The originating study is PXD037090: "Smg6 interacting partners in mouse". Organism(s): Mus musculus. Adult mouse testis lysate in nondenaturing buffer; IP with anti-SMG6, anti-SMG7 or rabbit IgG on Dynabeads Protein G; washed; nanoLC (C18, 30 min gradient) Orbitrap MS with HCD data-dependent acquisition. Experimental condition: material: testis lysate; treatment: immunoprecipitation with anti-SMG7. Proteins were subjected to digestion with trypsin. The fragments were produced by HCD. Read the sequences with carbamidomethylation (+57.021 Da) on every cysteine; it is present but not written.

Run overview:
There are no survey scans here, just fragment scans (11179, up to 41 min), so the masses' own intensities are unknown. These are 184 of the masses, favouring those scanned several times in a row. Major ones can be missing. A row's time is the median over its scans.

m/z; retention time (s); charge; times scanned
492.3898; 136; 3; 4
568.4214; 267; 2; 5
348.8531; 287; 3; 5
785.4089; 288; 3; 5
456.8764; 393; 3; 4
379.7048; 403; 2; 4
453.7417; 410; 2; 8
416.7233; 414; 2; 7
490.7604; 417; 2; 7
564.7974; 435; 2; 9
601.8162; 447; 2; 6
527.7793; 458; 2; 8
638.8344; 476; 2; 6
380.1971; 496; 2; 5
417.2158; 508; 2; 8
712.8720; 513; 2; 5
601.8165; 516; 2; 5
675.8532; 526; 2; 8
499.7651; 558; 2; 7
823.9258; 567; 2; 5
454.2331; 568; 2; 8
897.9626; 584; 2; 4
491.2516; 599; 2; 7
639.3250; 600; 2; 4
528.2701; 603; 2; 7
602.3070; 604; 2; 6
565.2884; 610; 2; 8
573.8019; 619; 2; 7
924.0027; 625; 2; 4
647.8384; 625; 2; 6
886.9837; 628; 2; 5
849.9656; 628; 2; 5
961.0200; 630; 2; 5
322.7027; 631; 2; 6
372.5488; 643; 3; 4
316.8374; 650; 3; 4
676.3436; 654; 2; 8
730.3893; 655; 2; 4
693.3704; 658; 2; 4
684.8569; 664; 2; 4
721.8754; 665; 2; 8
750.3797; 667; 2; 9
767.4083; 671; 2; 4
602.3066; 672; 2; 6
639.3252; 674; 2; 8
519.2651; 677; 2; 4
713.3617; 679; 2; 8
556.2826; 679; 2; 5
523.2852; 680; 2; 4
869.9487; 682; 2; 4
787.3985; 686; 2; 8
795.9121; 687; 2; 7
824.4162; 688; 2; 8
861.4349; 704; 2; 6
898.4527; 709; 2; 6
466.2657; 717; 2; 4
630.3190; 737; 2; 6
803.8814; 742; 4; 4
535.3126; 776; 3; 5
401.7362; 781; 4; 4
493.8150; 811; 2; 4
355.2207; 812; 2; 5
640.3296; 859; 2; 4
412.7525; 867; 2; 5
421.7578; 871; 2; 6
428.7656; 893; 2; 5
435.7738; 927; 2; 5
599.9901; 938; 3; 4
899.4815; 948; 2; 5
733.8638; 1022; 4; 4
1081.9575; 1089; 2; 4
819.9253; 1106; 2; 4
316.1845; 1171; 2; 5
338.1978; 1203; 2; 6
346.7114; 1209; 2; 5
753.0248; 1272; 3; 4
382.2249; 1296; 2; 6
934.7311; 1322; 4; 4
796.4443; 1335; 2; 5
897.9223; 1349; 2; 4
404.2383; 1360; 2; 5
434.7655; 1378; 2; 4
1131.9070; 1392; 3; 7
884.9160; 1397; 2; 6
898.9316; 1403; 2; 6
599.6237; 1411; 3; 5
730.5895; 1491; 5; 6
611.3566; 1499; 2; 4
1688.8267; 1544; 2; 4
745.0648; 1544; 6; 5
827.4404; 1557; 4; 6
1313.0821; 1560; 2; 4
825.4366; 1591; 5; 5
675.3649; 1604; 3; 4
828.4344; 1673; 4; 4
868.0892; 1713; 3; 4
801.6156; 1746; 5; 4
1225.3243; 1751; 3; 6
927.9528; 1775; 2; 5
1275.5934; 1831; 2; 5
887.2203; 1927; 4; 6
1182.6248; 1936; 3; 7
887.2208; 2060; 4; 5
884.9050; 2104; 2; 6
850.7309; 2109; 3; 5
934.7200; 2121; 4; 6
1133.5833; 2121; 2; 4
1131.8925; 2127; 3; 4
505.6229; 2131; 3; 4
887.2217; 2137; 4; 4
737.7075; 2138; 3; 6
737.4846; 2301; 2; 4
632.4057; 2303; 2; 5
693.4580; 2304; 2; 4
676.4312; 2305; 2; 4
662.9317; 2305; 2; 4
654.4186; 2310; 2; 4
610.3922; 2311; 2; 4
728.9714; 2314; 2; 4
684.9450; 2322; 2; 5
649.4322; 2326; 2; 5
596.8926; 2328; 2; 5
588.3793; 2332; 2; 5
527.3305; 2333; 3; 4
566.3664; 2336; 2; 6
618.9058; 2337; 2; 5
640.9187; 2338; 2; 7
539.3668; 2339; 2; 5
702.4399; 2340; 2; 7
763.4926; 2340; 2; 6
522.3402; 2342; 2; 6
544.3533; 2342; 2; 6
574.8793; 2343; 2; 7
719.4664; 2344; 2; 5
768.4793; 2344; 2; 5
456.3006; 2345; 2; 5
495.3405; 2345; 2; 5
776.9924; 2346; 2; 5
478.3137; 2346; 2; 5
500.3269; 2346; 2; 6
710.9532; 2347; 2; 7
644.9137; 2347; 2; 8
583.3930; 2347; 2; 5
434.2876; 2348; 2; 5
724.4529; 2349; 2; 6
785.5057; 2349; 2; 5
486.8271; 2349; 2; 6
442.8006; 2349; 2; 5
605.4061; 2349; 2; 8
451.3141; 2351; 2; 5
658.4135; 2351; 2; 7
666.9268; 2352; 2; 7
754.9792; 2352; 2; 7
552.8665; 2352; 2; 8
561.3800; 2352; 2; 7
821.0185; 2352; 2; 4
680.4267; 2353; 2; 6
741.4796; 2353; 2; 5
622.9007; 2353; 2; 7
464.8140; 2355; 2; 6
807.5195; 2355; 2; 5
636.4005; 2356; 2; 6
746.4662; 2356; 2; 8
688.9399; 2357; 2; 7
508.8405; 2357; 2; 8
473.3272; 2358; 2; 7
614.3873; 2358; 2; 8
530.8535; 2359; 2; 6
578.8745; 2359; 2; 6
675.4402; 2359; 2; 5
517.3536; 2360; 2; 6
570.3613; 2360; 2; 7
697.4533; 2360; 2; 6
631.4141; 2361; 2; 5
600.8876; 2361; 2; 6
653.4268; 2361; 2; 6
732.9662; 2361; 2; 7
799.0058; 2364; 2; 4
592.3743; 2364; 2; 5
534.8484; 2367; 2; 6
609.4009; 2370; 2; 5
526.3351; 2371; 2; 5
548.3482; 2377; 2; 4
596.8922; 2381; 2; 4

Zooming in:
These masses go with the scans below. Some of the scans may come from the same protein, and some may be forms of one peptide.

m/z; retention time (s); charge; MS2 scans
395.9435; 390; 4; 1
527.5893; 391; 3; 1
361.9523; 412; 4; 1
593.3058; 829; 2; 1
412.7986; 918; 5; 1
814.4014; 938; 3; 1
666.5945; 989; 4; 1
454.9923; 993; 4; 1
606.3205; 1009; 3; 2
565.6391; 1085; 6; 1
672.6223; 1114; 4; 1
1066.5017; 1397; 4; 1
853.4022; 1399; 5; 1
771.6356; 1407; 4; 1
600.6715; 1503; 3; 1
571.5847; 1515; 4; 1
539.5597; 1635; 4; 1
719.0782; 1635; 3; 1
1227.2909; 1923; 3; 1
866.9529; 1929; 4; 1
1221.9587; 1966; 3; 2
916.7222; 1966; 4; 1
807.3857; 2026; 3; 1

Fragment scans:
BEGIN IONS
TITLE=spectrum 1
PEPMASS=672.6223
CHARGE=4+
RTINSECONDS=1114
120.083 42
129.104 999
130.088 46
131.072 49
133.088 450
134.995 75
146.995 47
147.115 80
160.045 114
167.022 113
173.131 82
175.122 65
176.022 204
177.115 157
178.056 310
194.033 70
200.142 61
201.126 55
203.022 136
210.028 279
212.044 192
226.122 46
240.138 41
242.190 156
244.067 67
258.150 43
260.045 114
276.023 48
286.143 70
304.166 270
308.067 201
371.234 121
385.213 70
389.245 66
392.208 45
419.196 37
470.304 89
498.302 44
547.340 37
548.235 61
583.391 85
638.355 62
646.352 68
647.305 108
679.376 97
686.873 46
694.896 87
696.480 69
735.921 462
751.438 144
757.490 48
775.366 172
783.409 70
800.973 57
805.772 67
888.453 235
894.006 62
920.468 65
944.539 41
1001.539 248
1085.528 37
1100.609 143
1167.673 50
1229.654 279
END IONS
Top hit: AAKPGANSTTDAVLLNKLHHAADLEK at M+2
Conf.: good, 85%
Lower-ranked matches: AAKPGAN[Deamidated]STTDAVLLNKLHHAADLEK at M+1 (speculative, 5%)
A deamidated peptide is hard to tell from a heavier isotope of the unmodified one.
Peak assignments (top candidate): 129.104 y1-H2O, 751.438 y13^2, 371.234 y3-H2O, 694.896 y12^2, 147.115 y1, 783.409 y7, 646.352 y6, 805.772 y23^3, 389.245 y3, 920.468 y8, 894.006 y16^2, 638.355 y11^2, 800.973 y14^2, 130.088 y1-NH3, 392.208 y7^2, 258.150 y2-H2O, 240.138 b6-NH3^2, 944.539 y17^2, 1085.528 b12

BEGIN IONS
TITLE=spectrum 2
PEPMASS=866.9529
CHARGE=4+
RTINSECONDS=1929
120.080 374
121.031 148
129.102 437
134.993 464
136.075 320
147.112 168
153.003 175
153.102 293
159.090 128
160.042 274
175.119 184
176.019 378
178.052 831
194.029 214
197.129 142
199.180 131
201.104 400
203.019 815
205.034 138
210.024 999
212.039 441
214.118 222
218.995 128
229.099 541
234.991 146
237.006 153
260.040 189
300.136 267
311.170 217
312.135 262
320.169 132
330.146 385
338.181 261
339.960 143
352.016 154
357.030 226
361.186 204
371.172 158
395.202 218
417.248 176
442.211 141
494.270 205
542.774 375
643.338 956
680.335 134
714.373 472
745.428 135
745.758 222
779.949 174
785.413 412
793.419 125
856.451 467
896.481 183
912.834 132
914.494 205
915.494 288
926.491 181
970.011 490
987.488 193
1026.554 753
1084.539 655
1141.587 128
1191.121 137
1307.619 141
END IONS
Top hit: SIHGVGELMTQVVLRGGGFLPMTPMAAAPEGNVK
Conf.: good, 90%
Lower-ranked matches: none in contention
Peak assignments: 643.338 y6, 1026.554 b20^2, 1084.539 y11, 970.011 b19^2, 714.373 y7, 856.451 y9, 129.102 y1-H2O, 785.413 y8, 330.146 int. PMT, 542.774 y11^2, 120.080 Imm-F, 300.136 int. PMA, 312.135 int. PMT-H2O, 338.181 b3, 214.118 int. GVG, 395.202 b4, 311.170 int. AAAP, 494.270 b5, 987.488 y10, 896.481 b18^2, 417.248 y4, 147.112 y1, 371.172 int. PMAA, 442.211 int. PMAAA, 1191.121 b23^2, 680.335 b7, 320.169 b3-H2O, 793.419 b8

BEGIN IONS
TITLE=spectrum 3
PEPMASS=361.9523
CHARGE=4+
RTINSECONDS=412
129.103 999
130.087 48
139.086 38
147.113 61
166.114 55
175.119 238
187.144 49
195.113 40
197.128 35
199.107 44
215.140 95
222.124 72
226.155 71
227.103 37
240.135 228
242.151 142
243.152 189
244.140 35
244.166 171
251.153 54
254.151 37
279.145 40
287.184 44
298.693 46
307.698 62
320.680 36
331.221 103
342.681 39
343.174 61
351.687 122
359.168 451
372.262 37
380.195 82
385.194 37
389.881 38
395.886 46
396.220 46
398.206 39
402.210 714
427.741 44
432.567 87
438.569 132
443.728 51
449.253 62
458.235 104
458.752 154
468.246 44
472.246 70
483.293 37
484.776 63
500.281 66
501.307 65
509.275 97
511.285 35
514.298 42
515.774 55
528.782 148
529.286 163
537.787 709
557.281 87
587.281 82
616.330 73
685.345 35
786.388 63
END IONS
Top hit: LEKGTITQNERR
Conf.: firm, 99%
Lower-ranked matches: none in contention
Peak assignments: 402.210 y6^2, 537.787 y9^2, 175.119 y1, 529.286 y9-H2O^2+i, 458.752 y7^2, 528.782 y9-H2O^2, 351.687 y5^2, 331.221 y2, 509.275 y8^2, 215.140 a2, 557.281 y4-NH3, 222.124 y3-NH3^2, 786.388 y6-NH3, 343.174 y5-NH3^2, 166.114 y2^2, 279.145 y4-NH3^2, 342.681 y5-H2O^2, 685.345 y5-NH3, 511.285 b5-H2O

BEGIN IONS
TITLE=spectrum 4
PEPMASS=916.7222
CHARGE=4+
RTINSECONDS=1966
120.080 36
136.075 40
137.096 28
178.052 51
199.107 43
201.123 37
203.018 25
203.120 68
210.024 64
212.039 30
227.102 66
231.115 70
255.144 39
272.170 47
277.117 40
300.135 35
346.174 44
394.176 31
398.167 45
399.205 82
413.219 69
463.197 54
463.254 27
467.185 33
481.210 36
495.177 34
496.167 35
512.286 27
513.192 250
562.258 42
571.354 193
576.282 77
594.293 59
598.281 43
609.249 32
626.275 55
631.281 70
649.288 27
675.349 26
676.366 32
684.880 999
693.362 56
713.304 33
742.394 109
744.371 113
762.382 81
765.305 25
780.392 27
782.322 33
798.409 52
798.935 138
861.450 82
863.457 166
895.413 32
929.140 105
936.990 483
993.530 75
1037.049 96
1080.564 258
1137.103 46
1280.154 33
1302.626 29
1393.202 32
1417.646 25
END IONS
Top hit: MVYSLVSVPEGNDISSIFELDPTTLRGGDSLVPR
Conf.: firm, 99%
Lower-ranked matches: none in contention
Peak assignments: 684.880 y13^2, 936.990 y17^2, 1080.564 y20^2, 513.192 int. PEGND, 571.354 y5, 863.457 y16^2, 798.935 y15^2, 742.394 y14^2, 929.140 y26^3, 1037.049 y19^2, 861.450 b8-H2O, 762.382 b7-H2O, 576.282 b5-H2O, 993.530 y18^2, 231.115 b2, 203.120 a2, 227.102 int. PE, 594.293 b5, 693.362 b6, 626.275 int. PEGNDI, 463.197 b4-H2O, 272.170 y2, 1137.103 y21^2, 398.167 int. PEGN, 199.107 int. PT, 136.075 Imm-Y, 277.117 int. FE, 255.144 y2-NH3, 201.123 int. SL, 120.080 Imm-F, 481.210 b4, 1280.154 y24^2, 676.366 y13-NH3^2, 1393.202 y26^2, 394.176 b3, 780.392 b7, 463.254 int. VYSL, 675.349 b6-H2O

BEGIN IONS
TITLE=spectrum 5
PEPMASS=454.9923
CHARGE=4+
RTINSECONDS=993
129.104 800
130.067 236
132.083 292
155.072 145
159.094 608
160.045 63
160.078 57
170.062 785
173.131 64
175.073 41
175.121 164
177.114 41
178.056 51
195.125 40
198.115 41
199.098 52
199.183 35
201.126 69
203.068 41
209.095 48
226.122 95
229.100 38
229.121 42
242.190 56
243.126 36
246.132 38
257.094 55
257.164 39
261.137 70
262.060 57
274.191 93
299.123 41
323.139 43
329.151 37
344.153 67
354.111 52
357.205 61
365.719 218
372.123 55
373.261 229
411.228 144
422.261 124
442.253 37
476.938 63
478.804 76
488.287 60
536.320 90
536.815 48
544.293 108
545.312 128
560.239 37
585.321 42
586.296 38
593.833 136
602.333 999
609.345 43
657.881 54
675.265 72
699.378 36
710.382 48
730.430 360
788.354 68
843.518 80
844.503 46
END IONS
Top hit: WSDNKDDILKGGDVVR
Conf.: good, 90%
Lower-ranked matches: none in contention
Peak assignments: 602.333 y6, 159.094 Imm-W, 730.430 y7, 373.261 y3, 365.719 y7^2, 175.121 y1, 593.833 y11^2, 545.312 y5, 422.261 y8^2, 544.293 y15^3, 274.191 y2, 536.320 y10^2, 843.518 y8, 478.804 y9^2, 201.126 int. DI-CO, 344.153 int. DDI, 476.938 y13^3, 357.205 y7-NH3^2, 488.287 y4, 242.190 int. LK, 657.881 y12^2, 585.321 y11-NH3^2, 229.121 int. DI, 203.068 int. SD, 175.073 int. SD-CO, 257.164 y2-NH3, 329.151 int. GGDV

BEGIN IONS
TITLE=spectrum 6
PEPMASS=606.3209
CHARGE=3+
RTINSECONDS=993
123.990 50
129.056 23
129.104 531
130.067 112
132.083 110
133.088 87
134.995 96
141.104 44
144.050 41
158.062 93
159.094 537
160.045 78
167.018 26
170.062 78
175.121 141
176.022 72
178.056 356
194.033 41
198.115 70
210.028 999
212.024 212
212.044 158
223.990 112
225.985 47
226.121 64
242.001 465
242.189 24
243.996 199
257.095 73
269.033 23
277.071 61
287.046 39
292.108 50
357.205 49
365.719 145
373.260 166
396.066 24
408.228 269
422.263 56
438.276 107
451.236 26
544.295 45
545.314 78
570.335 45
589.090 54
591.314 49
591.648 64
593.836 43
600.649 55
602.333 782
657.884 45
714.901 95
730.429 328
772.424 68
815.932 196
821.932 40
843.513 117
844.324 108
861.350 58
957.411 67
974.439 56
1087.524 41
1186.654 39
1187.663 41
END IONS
Same neutral mass as scan 5, in a different charge state and at about the same time. The peaks in common include that scan's y6, y7, y7^2, y8, y8^2, y11^2, y12^2 and y15^3.
Top hit: WSDNKDDILKGGDVVR
Conf.: good, 90%
Lower-ranked matches: none in contention
Peak assignments: 602.333 y6, 159.094 Imm-W, 730.429 y7, 815.932 y15^2, 373.260 y3, 365.719 y7^2, 175.121 y1, 843.513 y8, 844.324 b7-NH3, 714.901 y13^2, 545.314 y5, 772.424 y14^2, 957.411 b8-NH3, 861.350 b7, 974.439 b8, 422.263 y8^2, 600.649 prec-NH3^3, 357.205 y7-NH3^2, 544.295 y15^3, 657.884 y12^2, 593.836 y11^2, 1087.524 b9, 1187.663 y11+i, 821.932 b15^2, 1186.654 y11

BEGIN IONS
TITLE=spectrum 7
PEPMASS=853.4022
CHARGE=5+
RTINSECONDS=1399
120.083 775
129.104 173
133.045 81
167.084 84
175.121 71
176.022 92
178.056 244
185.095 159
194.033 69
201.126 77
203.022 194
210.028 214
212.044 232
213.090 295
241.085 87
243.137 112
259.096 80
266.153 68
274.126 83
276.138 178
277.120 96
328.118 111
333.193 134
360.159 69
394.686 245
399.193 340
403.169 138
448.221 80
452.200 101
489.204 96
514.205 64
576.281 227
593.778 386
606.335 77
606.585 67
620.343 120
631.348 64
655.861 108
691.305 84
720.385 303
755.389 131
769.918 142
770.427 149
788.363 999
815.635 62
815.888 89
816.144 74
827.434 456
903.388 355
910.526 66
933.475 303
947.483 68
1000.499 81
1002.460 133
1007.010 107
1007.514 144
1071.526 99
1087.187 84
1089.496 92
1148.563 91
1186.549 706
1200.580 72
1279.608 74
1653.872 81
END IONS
Top hit: FKHLATGHYLAAEVDPDFEEECLEFQPSVDPDQDASR
Conf.: good, 90%
Lower-ranked matches: none in contention
Peak assignments: 788.363 y7, 120.083 Imm-F, 1186.549 y11, 827.434 b15^2, 593.778 y11^2, 903.388 y8, 399.193 int. PSVD, 720.385 b13^2, 933.475 b17^2, 213.090 int. DP, 394.686 y7^2, 576.281 y5, 276.138 int. FQ, 185.095 int. PS, 770.427 b14^2+i, 1007.514 b18^2+i, 769.918 b14^2, 403.169 int. ECL, 333.193 y3, 1002.460 y9, 620.343 b11^2, 243.137 int. LE, 328.118 int. DPD, 655.861 b12^2, 1007.010 b18^2, 452.200 y8^2, 1071.526 b19^2, 277.120 int. FE, 489.204 int. PDFE, 1089.496 y10, 241.085 int. EE-H2O, 167.084 int. PS-H2O, 691.305 y6, 274.126 int. CL, 133.045 Imm-C(cam), 1653.872 b15, 259.096 int. EE, 448.221 y4, 1200.580 b21^2, 175.121 y1, 360.159 int. PDF

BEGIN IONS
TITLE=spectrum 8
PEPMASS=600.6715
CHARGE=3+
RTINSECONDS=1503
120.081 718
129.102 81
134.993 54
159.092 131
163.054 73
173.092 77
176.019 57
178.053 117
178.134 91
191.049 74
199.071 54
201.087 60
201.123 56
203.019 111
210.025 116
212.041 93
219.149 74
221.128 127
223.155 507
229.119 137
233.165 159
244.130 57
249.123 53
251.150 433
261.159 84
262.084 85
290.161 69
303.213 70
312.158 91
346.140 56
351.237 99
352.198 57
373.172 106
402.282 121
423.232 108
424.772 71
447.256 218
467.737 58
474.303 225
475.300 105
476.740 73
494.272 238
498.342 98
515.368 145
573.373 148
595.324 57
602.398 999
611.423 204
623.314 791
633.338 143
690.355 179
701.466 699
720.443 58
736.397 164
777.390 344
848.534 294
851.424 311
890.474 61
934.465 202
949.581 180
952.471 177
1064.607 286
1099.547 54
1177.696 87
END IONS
Top hit: HITAAEIDTFVSLVRK
Conf.: firm, 99%
Lower-ranked matches: none in contention
Peak assignments: 602.398 y5, 623.314 b6, 120.081 Imm-F, 701.466 y6, 223.155 a2, 251.150 b2, 851.424 b8, 848.534 y7, 1064.607 y9, 494.272 b5, 447.256 int. FVSL, 934.465 b9-H2O, 949.581 y8, 952.471 b9, 736.397 b7, 515.368 y4, 229.119 int. ID, 221.128 int. TF-CO, 402.282 y3, 423.232 b4, 373.172 int. TAAE, 475.300 y8^2, 351.237 y6^2, 498.342 y4-NH3, 312.158 b6^2, 1177.696 y10, 129.102 y1-H2O, 173.092 int. TA, 476.740 b9^2, 424.772 y7^2, 303.213 y2, 201.087 int. AE, 467.737 b9-H2O^2, 352.198 b3, 595.324 a6, 244.130 int. TAA, 201.123 int. SL, 1099.547 b10, 249.123 int. TF

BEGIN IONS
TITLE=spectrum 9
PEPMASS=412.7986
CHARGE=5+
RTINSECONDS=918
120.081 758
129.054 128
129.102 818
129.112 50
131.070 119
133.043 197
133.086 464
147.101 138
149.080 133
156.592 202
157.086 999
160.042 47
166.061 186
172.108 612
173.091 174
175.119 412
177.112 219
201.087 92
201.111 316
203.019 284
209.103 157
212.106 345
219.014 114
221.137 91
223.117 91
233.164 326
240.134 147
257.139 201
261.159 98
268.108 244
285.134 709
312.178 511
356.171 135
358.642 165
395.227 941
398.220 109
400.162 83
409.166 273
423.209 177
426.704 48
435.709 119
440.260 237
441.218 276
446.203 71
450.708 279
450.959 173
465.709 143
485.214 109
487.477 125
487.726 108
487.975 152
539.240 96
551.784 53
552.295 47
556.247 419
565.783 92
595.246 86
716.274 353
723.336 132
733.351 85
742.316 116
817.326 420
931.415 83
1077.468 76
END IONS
Top hit: LFHAEQEKFLTCDEHR
Conf.: firm, 99%
Lower-ranked matches: none in contention
Peak assignments: 120.081 Imm-F, 312.178 y2, 817.326 y6, 556.247 y4, 175.119 y1, 716.274 y5, 212.106 y3-H2O^2, 233.164 a2, 441.218 y3, 409.166 y6^2, 156.592 y2^2, 133.043 Imm-C(cam), 423.209 y3-H2O, 358.642 y5^2, 465.709 y7^2, 356.171 int. FHA, 485.214 int. FHAE, 398.220 b3, 261.159 b2, 539.240 y8^2, 565.783 b9^2, 400.162 y6-H2O^2, 1077.468 y8, 129.112 Imm-R

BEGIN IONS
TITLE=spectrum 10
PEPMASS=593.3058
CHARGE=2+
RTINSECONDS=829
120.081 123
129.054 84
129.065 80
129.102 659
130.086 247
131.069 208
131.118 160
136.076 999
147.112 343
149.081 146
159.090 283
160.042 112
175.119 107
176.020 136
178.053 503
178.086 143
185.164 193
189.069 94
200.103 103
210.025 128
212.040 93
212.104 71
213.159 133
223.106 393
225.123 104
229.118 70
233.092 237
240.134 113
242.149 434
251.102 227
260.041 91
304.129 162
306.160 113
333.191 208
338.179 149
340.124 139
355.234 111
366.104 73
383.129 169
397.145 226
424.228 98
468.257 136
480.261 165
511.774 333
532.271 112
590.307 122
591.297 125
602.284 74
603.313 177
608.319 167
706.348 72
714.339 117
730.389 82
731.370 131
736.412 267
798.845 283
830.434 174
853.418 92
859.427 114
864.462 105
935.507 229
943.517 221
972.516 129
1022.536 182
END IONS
Top hit: YSAQKQFWK
Conf.: firm, 99%
Lower-ranked matches: none in contention
Peak assignments: 136.076 Imm-Y, 129.102 y1-H2O, 223.106 a2, 147.112 y1, 511.774 y8^2, 159.090 Imm-W, 736.412 y5, 130.086 y1-NH3, 233.092 b2-H2O, 935.507 y7, 251.102 b2, 333.191 y2, 1022.536 y8, 608.319 y4, 480.261 y3, 304.129 b3-H2O, 468.257 y7^2, 591.297 y4-NH3, 120.081 Imm-F, 590.307 y4-H2O, 864.462 y6, 200.103 int. AQ, 424.228 y6-NH3^2, 853.418 b7, 706.348 b6

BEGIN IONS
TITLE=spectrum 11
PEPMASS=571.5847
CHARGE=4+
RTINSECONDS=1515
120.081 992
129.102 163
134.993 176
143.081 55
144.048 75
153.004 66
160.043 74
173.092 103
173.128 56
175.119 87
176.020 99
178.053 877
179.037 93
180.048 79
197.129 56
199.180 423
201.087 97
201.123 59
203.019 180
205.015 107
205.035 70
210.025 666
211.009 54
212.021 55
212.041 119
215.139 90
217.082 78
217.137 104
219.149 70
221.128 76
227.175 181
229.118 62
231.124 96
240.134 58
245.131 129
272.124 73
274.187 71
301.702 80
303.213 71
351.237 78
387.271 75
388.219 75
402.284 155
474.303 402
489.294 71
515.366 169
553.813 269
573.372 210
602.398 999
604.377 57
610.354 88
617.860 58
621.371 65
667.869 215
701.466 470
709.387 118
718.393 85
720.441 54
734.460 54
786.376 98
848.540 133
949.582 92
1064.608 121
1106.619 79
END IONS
Relative to scan 8, this peptide measures about 483.32 Da heavier. Recurring here: that scan's y3, y4, y5, y6, y6^2, y7, y8 and y9. Shifted by that mass, divided by the ion's charge: that scan's b2 to 734.460 (b6 here), b6 to 1106.619 (b10 here), b6^2 to 553.813 (b10^2 here), b9^2 to 718.393 (b13^2 here).
Top hit: LLEKHITAAEIDTFVSLVRK
Conf.: firm, 99%
Lower-ranked matches: none in contention
Peak assignments: 602.398 y5, 120.081 Imm-F, 701.466 y6, 199.180 a2, 553.813 b10^2, 667.869 b12^2, 227.175 b2, 515.366 y4, 129.102 y1-H2O, 402.284 y3, 848.540 y7, 1064.608 y9, 709.387 b13-H2O^2, 173.092 int. TA, 201.087 int. AE, 949.582 y8, 215.139 int. IT, 610.354 b11^2, 718.393 b13^2, 301.702 y5^2, 1106.619 b10, 351.237 y6^2, 217.082 int. DT, 272.124 int. AAE, 303.213 y2, 489.294 b9^2, 621.371 b5, 229.118 int. ID, 201.123 int. SL, 173.128 int. SL-CO, 197.129 int. IT-H2O, 143.081 int. AA, 734.460 b6

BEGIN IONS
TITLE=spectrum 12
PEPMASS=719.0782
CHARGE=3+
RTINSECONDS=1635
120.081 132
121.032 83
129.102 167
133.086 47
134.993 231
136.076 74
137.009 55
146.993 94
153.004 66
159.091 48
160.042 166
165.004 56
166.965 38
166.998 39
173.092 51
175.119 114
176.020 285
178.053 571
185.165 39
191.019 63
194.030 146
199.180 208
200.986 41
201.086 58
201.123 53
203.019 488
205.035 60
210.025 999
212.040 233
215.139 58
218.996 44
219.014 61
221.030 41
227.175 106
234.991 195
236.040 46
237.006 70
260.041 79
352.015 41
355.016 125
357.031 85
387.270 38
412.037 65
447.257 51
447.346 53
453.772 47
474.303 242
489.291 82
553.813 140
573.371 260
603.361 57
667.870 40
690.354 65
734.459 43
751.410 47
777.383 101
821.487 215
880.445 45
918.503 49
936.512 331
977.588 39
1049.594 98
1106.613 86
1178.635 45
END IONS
Compared with scan 11, this peptide measures about 128.10 Da lighter. Recurring here: scan 11's b2, b6, b9^2, b10, b10^2 and b12^2. Moved by the same mass: scan 11's y2 to 175.119 (y1 here), y4 to 387.270 (y3 here), y5 to 474.303 (y4 here), y6 to 573.371 (y5 here), y8 to 821.487 (y7 here).
Top hit: LLEKHITAAEIDTFVSLVR
Conf.: firm, 99%
Lower-ranked matches: none in contention
Peak assignments: 936.512 y8, 573.371 y5, 474.303 y4, 821.487 y7, 199.180 a2, 553.813 b10^2, 120.081 Imm-F, 175.119 y1, 227.175 b2, 1049.594 y9, 1106.613 b10, 489.291 b9^2, 603.361 b5-H2O, 447.257 int. FVSL, 918.503 y8-H2O, 453.772 b8^2, 1178.635 y10, 734.459 b6, 667.870 b12^2, 387.270 y3

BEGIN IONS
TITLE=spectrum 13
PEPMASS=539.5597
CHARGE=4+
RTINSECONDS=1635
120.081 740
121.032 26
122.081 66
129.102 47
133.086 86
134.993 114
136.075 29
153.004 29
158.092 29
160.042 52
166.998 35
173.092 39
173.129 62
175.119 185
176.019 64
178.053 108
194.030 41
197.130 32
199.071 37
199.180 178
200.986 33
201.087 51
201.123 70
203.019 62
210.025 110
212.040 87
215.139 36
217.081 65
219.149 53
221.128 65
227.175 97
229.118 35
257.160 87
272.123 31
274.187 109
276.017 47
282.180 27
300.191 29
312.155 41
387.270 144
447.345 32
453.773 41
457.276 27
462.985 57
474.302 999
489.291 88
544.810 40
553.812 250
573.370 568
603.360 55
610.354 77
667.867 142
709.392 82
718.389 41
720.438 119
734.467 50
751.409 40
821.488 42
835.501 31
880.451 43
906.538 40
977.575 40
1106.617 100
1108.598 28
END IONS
The same neutral mass as scan 12, in a different charge state and at about the same time. The peaks in common include that scan's b10, b10^2, b12^2, y1, y3, y4, y5 and y7.
Top hit: LLEKHITAAEIDTFVSLVR
Conf.: firm, 99%
Lower-ranked matches: none in contention
Peak assignments: 474.302 y4, 120.081 Imm-F, 573.370 y5, 553.812 b10^2, 175.119 y1, 199.180 a2, 387.270 y3, 667.867 b12^2, 720.438 y6, 274.187 y2, 1106.617 b10, 227.175 b2, 489.291 b9^2, 257.160 y2-NH3, 709.392 b13-H2O^2, 610.354 b11^2, 201.123 int. SL, 217.081 int. DT, 173.129 int. SL-CO, 603.360 b5-H2O, 201.087 int. AE, 821.488 y7, 718.389 b13^2, 453.773 b8^2, 544.810 b10-H2O^2, 977.575 b9, 906.538 b8, 173.092 int. TA, 199.071 int. DT-H2O, 215.139 int. IT, 229.118 int. ID, 197.130 int. IT-H2O, 835.501 b7, 272.123 int. AAE, 158.092 y1-NH3, 300.191 int. VSL, 282.180 int. VSL-H2O, 457.276 y4-NH3

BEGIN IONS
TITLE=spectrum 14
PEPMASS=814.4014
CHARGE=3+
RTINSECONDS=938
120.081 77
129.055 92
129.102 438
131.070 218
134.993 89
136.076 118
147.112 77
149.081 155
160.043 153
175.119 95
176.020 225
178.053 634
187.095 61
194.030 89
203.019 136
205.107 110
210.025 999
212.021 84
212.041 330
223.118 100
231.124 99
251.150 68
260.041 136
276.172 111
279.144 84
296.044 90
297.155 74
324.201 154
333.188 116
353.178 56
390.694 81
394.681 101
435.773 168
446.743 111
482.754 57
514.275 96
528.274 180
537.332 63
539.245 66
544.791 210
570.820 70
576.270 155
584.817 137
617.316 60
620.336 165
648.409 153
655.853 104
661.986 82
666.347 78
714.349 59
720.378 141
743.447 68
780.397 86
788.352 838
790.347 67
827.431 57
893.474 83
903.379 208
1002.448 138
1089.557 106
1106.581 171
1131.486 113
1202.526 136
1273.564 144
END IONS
Top hit: FKHLATGHYLAAEVDPDQDASR
Conf.: firm, 99%
Lower-ranked matches: none in contention
Peak assignments: 788.352 y7, 903.379 y8, 528.274 b9^2, 620.336 b11^2, 576.270 y5, 1273.564 y12, 720.378 b13^2, 1002.448 y9, 584.817 b10^2, 1202.526 y11, 136.076 Imm-Y, 333.188 y3, 1131.486 y10, 446.743 b8^2, 276.172 b2, 655.853 b12^2, 394.681 y7^2, 175.119 y1, 120.081 Imm-F, 827.431 b15^2

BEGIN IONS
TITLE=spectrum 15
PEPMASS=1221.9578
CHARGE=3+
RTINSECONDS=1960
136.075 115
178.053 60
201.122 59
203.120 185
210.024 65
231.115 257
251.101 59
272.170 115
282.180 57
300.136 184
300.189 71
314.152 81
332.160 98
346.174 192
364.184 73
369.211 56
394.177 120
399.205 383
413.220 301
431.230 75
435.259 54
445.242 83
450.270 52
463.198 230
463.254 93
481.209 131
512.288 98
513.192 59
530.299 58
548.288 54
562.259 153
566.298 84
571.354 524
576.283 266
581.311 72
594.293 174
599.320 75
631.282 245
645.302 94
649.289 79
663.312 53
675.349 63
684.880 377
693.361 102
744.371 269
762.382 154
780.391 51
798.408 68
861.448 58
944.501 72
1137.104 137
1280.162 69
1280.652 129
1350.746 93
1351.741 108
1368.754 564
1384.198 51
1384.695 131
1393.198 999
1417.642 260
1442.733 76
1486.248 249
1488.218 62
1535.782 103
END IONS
The same neutral mass as scan 4, at another charge and at about the same time. Recurring here: that scan's b6, b7, y2, y5, y13^2, y21^2, y24^2 and y26^2.
Top hit: MVYSLVSVPEGNDISSIFELDPTTLRGGDSLVPR
Conf.: good, 90%
Lower-ranked matches: none in contention
Peak assignments: 1393.198 y26^2, 1368.754 y13, 571.354 y5, 684.880 y13^2, 576.283 b5-H2O, 231.115 b2, 1486.248 y28^2, 463.198 b4-H2O, 346.174 int. YSL-H2O, 203.120 a2, 594.293 b5, 762.382 b7-H2O, 1137.104 y21^2, 481.209 b4, 1384.695 y26-NH3^2, 394.177 b3, 272.170 y2, 136.075 Imm-Y, 1351.741 y13-H2O+i, 1535.782 y29^2, 693.361 b6, 463.254 int. VYSL, 1350.746 y13-H2O, 566.298 a5, 1442.733 y27^2, 364.184 int. YSL, 300.189 int. SLV, 1280.162 y24^2, 675.349 b6-H2O, 513.192 int. PEGND, 201.122 int. SL, 251.101 int. YS, 861.448 b8-H2O, 282.180 int. SLV-H2O, 1384.198 y26-H2O^2, 780.391 b7

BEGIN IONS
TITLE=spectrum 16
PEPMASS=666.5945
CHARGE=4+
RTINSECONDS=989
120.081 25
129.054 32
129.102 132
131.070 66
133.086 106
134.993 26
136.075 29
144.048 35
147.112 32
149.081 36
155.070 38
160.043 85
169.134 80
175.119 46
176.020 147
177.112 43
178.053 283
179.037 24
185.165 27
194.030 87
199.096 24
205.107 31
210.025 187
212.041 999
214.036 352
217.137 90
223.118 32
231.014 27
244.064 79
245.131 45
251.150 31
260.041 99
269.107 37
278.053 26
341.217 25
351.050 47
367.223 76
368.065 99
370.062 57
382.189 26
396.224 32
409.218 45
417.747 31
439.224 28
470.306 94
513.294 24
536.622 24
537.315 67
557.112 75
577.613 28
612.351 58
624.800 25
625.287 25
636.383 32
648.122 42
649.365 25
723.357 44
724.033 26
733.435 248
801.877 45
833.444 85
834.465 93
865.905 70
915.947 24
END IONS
Top hit: LMLHMHVDRDPQEQVTPVKYAR
Conf.: firm, 99%
Lower-ranked matches: none in contention
Peak assignments: 733.435 y6, 217.137 a2, 367.223 y6^2, 865.905 b14^2, 537.315 y4, 175.119 y1, 245.131 b2, 801.877 b13^2, 409.218 y3, 636.383 y5, 417.747 y7^2, 136.075 Imm-Y, 577.613 b14^3, 382.189 b6^2, 624.800 b10^2

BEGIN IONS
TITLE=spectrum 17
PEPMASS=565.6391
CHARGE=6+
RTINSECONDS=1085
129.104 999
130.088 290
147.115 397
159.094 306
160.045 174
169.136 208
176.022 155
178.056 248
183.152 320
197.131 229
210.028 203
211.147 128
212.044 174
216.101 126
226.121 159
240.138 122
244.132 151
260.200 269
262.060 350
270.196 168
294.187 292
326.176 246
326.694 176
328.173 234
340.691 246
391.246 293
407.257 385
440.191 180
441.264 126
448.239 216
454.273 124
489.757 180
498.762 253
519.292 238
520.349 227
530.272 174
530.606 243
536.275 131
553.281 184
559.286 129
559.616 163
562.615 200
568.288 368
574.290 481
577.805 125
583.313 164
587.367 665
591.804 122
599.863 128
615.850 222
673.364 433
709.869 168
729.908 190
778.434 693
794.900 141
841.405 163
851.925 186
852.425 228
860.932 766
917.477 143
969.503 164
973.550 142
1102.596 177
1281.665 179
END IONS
Top hit: LRHLCTNTWVHSTNIPIDKEEEKPVMLK
Conf.: good, 90%
Lower-ranked matches: none in contention
Peak assignments: 129.104 y1-H2O, 860.932 b14^2, 778.434 y13^2, 587.367 y5, 574.290 b14^3, 673.364 y11^2, 147.115 y1, 407.257 b3, 183.152 int. IP-CO, 159.094 Imm-W, 391.246 y3, 294.187 y5^2, 130.088 y1-NH3, 260.200 y2, 498.762 b8^2, 326.176 int. PID, 340.691 b5^2, 519.292 y13^3, 328.173 int. PVM, 197.131 int. PV, 852.425 b14-NH3^2, 615.850 y10^2, 448.239 b7^2, 169.136 int. PV-CO, 729.908 y12^2, 851.925 b14-H2O^2, 489.757 b8-H2O^2, 440.191 int. HSTN, 1281.665 b10, 1102.596 y9, 709.869 b11^2, 270.196 b2, 583.313 int. PIDKE, 244.132 int. DK, 917.477 b15^2, 973.550 y8, 794.900 b13-H2O^2, 536.275 b13^3, 211.147 int. IP, 216.101 int. TN, 454.273 int. PIDK, 591.804 b9^2

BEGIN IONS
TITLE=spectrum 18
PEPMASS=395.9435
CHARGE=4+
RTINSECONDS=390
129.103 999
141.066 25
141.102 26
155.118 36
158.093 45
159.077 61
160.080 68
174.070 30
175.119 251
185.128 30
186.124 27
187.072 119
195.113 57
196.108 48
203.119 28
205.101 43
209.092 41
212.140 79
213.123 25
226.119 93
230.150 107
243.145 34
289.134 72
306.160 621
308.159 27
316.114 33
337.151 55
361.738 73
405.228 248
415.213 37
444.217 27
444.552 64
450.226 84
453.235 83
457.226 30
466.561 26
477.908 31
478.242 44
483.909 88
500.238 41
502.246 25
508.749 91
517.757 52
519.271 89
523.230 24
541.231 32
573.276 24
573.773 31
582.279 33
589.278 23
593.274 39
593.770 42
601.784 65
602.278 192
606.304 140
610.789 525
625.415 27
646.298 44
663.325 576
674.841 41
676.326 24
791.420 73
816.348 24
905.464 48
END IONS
Top hit: MTKGEENKGSNVMR
Conf.: firm, 99%
Lower-ranked matches: none in contention
Peak assignments: 306.160 y2, 663.325 y6, 610.789 y11^2, 175.119 y1, 405.228 y3, 602.278 y11-NH3^2, 606.304 y5, 187.072 int. GE, 230.150 int. TK, 508.749 y9-H2O^2, 519.271 y4, 483.909 y13^3, 450.226 y12^3, 453.235 y8^2, 212.140 int. TK-H2O, 791.420 y7, 289.134 y2-NH3, 601.784 y11-H2O^2, 159.077 int. GE-CO, 517.757 y9^2, 905.464 y8, 158.093 y1-NH3, 646.298 y6-NH3, 205.101 a2, 674.841 y12^2, 243.145 int. NK, 316.114 int. GEE, 582.279 y10^2, 573.773 y10-H2O^2+i, 203.119 y3^2, 186.124 int. KG, 502.246 y4-NH3, 573.276 y10-H2O^2, 523.230 b10-NH3^2, 589.278 y5-NH3

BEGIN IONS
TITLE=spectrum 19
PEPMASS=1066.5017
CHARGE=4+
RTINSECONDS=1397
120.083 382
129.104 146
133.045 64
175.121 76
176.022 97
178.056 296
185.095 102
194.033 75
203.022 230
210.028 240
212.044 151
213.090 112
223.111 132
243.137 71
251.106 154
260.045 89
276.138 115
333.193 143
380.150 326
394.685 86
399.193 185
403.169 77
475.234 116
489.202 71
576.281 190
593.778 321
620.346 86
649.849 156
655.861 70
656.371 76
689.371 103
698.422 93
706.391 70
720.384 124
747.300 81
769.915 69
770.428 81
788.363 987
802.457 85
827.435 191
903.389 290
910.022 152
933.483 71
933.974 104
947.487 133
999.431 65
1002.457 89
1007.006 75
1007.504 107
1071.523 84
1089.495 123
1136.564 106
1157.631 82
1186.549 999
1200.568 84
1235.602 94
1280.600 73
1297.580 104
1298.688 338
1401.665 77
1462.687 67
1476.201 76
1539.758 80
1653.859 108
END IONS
The same neutral mass as scan 7, in a different charge state and at about the same time. Shared peaks include that scan's y5, y7, y7^2, y8, y9, y10, y11 and y11^2.
Top hit: FKHLATGHYLAAEVDPDFEEECLEFQPSVDPDQDASR
Conf.: good, 90%
Lower-ranked matches: none in contention
Peak assignments: 1186.549 y11, 788.363 y7, 120.083 Imm-F, 593.778 y11^2, 903.389 y8, 827.435 b15^2, 576.281 y5, 399.193 int. PSVD, 333.193 y3, 720.384 b13^2, 1089.495 y10, 276.138 int. FQ, 213.090 int. DP, 1653.859 b15, 1007.504 b18^2+i, 1297.580 y12-NH3, 185.095 int. PS, 1002.457 y9, 394.685 y7^2, 620.346 b11^2, 1071.523 b19^2, 1200.568 b21^2, 1401.665 b24^2, 403.169 int. ECL, 175.121 y1, 1007.006 b18^2, 1280.600 b22^2, 489.202 int. PDFE, 933.483 b17^2, 243.137 int. LE, 655.861 b12^2, 769.915 b14^2, 133.045 Imm-C(cam)

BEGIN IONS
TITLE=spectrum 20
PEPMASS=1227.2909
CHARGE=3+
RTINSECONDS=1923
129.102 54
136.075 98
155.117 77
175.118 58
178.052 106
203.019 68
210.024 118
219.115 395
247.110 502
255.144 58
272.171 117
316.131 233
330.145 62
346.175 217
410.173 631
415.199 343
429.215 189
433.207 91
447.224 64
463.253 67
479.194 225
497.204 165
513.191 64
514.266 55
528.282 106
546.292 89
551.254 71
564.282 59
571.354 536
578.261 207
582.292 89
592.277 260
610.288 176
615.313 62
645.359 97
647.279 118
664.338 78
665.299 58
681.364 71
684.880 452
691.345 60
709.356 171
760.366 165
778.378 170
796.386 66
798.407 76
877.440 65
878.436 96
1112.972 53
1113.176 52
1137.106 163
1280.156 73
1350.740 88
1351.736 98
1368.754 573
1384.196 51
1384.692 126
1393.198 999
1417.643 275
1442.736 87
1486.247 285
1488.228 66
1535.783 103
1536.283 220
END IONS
Relative to scan 4, the neutral mass is about 15.99 Da heavier. Recurring here: that scan's y2, y5, y13^2, y21^2, y24^2 and y26^2. Shifted by that mass: that scan's b2 to 247.110, b3 to 410.173, b4 to 497.204, b5 to 610.288, b6 to 709.356.
Top hit: M[Oxidation]VYSLVSVPEGNDISSIFELDPTTLRGGDSLVPR
Conf.: good, 90%
Lower-ranked matches: none in contention
Peak assignments: 1393.198 y26^2, 410.173 b3, 1368.754 y13, 571.354 y5, 247.110 b2, 684.880 y13^2, 219.115 a2, 1486.247 y28^2, 592.277 b5-H2O, 479.194 b4-H2O, 1536.283 y29^2+i, 346.175 b3-CH4SO, 610.288 b5, 709.356 b6, 778.378 b7-H2O, 497.204 b4, 1137.106 y21^2, 1384.692 y26-NH3^2, 272.171 y2, 1535.783 y29^2, 136.075 Imm-Y, 1351.736 y13-NH3, 645.359 b6-CH4SO, 433.207 b4-CH4SO, 546.292 b5-CH4SO, 582.292 a5, 1350.740 y13-H2O, 1442.736 y27^2, 1280.156 y24^2, 681.364 a6, 463.253 int. VYSL, 796.386 b7, 877.440 b8-H2O, 513.191 int. PEGND, 691.345 b6-H2O, 175.118 y1, 255.144 y2-NH3, 1384.196 y26-H2O^2

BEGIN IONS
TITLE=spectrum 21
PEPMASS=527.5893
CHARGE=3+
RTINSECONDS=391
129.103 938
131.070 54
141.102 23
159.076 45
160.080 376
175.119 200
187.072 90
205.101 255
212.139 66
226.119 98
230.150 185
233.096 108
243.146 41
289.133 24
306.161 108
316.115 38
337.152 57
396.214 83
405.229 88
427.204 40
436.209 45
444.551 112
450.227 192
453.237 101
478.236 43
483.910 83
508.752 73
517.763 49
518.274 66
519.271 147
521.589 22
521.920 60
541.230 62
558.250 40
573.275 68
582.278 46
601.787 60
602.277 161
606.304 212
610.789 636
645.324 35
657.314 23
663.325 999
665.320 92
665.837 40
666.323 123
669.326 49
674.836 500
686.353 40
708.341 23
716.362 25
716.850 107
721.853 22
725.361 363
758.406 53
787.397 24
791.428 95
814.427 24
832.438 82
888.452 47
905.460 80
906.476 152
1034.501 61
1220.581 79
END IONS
The same neutral mass as scan 18, at another charge and at about the same time. The peaks in common include scan 18's y8, y8^2, y9^2, y10^2, y11^2, y12^2, y12^3 and y13^3.
Top hit: MTKGEENKGSNVMR
Conf.: firm, 99%
Lower-ranked matches: none in contention
Peak assignments: 663.325 y6, 610.789 y11^2, 674.836 y12^2, 725.361 y13^2, 205.101 a2, 606.304 y5, 175.119 y1, 450.227 y12^3, 230.150 int. TK, 602.277 y11-NH3^2, 519.271 y4, 666.323 y12-NH3^2, 233.096 b2, 306.161 y2, 716.850 y13-NH3^2, 453.237 y8^2, 791.428 y7, 187.072 int. GE, 405.229 y3, 483.910 y13^3, 396.214 y7^2, 905.460 y8, 1220.581 y11, 508.752 y9-H2O^2, 573.275 y10-H2O^2, 212.139 int. TK-H2O, 1034.501 y9, 601.787 y11-H2O^2, 517.763 y9^2, 582.278 y10^2, 159.076 int. GE-CO, 243.146 int. NK, 665.837 y12-H2O^2, 316.115 int. GEE, 716.362 y13-H2O^2, 289.133 y2-NH3, 521.589 prec-H2O^3

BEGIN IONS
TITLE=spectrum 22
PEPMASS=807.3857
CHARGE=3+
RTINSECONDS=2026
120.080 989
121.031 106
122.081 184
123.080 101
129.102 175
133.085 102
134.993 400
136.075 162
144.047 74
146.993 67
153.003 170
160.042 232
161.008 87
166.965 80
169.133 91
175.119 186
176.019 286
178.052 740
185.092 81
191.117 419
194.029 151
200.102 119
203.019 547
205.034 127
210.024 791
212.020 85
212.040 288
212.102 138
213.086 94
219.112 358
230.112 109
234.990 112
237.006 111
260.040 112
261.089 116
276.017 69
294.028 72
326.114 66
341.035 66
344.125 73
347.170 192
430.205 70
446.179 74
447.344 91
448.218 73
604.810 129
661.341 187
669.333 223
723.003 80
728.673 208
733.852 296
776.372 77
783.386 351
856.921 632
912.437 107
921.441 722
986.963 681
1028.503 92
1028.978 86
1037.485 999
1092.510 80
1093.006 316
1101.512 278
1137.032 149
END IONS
Top hit: FAQTMEFVEEYLRDVVCQR
Conf.: firm, 99%
Lower-ranked matches: none in contention
Peak assignments: 1037.485 y16^2, 120.080 Imm-F, 921.441 y14^2, 986.963 y15^2, 856.921 y13^2, 191.117 a2, 219.112 b2, 783.386 y12^2, 1093.006 y17-NH3^2, 733.852 y11^2, 1101.512 y17^2, 669.333 y10^2, 347.170 b3, 661.341 y5, 175.119 y1, 136.075 Imm-Y, 1137.032 y18^2, 212.102 int. QT-H2O, 604.810 y9^2, 200.102 int. AQ, 261.089 int. ME, 230.112 int. QT, 912.437 y14-H2O^2, 1028.978 y16-NH3^2, 1092.510 y17-H2O^2, 776.372 y6, 446.179 y3-NH3, 448.218 b4, 430.205 b4-H2O

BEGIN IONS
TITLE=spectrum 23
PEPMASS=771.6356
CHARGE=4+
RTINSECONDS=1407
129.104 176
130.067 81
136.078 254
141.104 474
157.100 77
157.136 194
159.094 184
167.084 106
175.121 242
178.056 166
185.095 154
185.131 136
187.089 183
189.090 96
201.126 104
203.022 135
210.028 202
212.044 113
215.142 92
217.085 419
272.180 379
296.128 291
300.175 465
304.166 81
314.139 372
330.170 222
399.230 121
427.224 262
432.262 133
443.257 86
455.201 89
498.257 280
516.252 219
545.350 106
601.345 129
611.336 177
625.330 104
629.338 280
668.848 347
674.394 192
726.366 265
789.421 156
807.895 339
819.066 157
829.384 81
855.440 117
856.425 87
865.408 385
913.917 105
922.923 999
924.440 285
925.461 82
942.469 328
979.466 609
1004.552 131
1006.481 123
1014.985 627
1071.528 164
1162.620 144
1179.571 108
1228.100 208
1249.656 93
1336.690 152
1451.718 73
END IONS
Top hit: LWSEIPSEIAIDDYDSSGTSKDEIKER
Conf.: good, 90%
Lower-ranked matches: none in contention
Peak assignments: 922.923 y16^2, 1014.985 y18^2, 979.466 y17^2, 300.175 b2, 217.085 int. SE, 865.408 y15^2, 272.180 a2, 314.139 int. PSE, 668.848 y12^2, 807.895 y14^2, 942.469 b8, 296.128 int. PSE-H2O, 629.338 b5, 726.366 y13^2, 427.224 int. SEIP, 136.078 Imm-Y, 175.121 y1, 330.170 int. SEI, 516.252 b4, 1228.100 y22^2, 157.136 int. IA-CO, 674.394 y5, 159.094 Imm-W, 1071.528 y19^2, 819.066 y22^3, 789.421 y6, 185.095 int. PS, 1336.690 y12, 1162.620 y10, 185.131 int. IA, 432.262 y3, 1004.552 y8, 601.345 a5, 1006.481 y18-NH3^2, 1179.571 y21^2, 167.084 int. PS-H2O, 545.350 y4, 913.917 y16-H2O^2, 625.330 y11^2, 189.090 int. TS, 1249.656 y11, 304.166 y2, 157.100 int. PS-CO, 1451.718 y13

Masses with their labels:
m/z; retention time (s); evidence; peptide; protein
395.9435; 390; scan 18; MTKGEENKGSNVMR; Itpr1
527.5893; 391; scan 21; MTKGEENKGSNVMR; Itpr1
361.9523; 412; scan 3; LEKGTITQNERR; Itpr1
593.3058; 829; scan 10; YSAQKQFWK; Itpr1
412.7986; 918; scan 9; LFHAEQEKFLTCDEHR; Itpr1
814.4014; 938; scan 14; FKHLATGHYLAAEVDPDQDASR; a variant or close relative of Itpr1
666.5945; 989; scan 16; LMLHMHVDRDPQEQVTPVKYAR; Itpr1
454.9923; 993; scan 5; WSDNKDDILKGGDVVR; Itpr1
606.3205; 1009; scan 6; WSDNKDDILKGGDVVR; Itpr1
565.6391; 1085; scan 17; LRHLCTNTWVHSTNIPIDKEEEKPVMLK; Itpr1
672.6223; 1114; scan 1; AAKPGANSTTDAVLLNKLHHAADLEK at M+2; Itpr1
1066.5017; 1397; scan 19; FKHLATGHYLAAEVDPDFEEECLEFQPSVDPDQDASR; Itpr1
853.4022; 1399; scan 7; FKHLATGHYLAAEVDPDFEEECLEFQPSVDPDQDASR; Itpr1
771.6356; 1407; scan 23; LWSEIPSEIAIDDYDSSGTSKDEIKER; Itpr1
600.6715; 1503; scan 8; HITAAEIDTFVSLVRK; Itpr1
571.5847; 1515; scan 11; LLEKHITAAEIDTFVSLVRK; Itpr1
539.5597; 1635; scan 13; LLEKHITAAEIDTFVSLVR; Itpr1
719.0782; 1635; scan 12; LLEKHITAAEIDTFVSLVR; Itpr1
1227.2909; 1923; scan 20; M[Oxidation]VYSLVSVPEGNDISSIFELDPTTLRGGDSLVPR; Itpr1
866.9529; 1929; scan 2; SIHGVGELMTQVVLRGGGFLPMTPMAAAPEGNVK; Itpr1
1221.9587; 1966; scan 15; MVYSLVSVPEGNDISSIFELDPTTLRGGDSLVPR; Itpr1
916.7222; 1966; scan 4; MVYSLVSVPEGNDISSIFELDPTTLRGGDSLVPR; Itpr1
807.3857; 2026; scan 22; FAQTMEFVEEYLRDVVCQR; Itpr1

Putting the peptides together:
- Scans 1, 2, 3, 4, 5, 6, 7, 8, 9, 10, 11, 12, 13, 14, 15, 16, 17, 18, 19, 20, 21, 22 and 23: 17 peptides of Inositol 1,4,5-trisphosphate-gated calcium channel ITPR1 (Itpr1, P11881) or of its close relatives.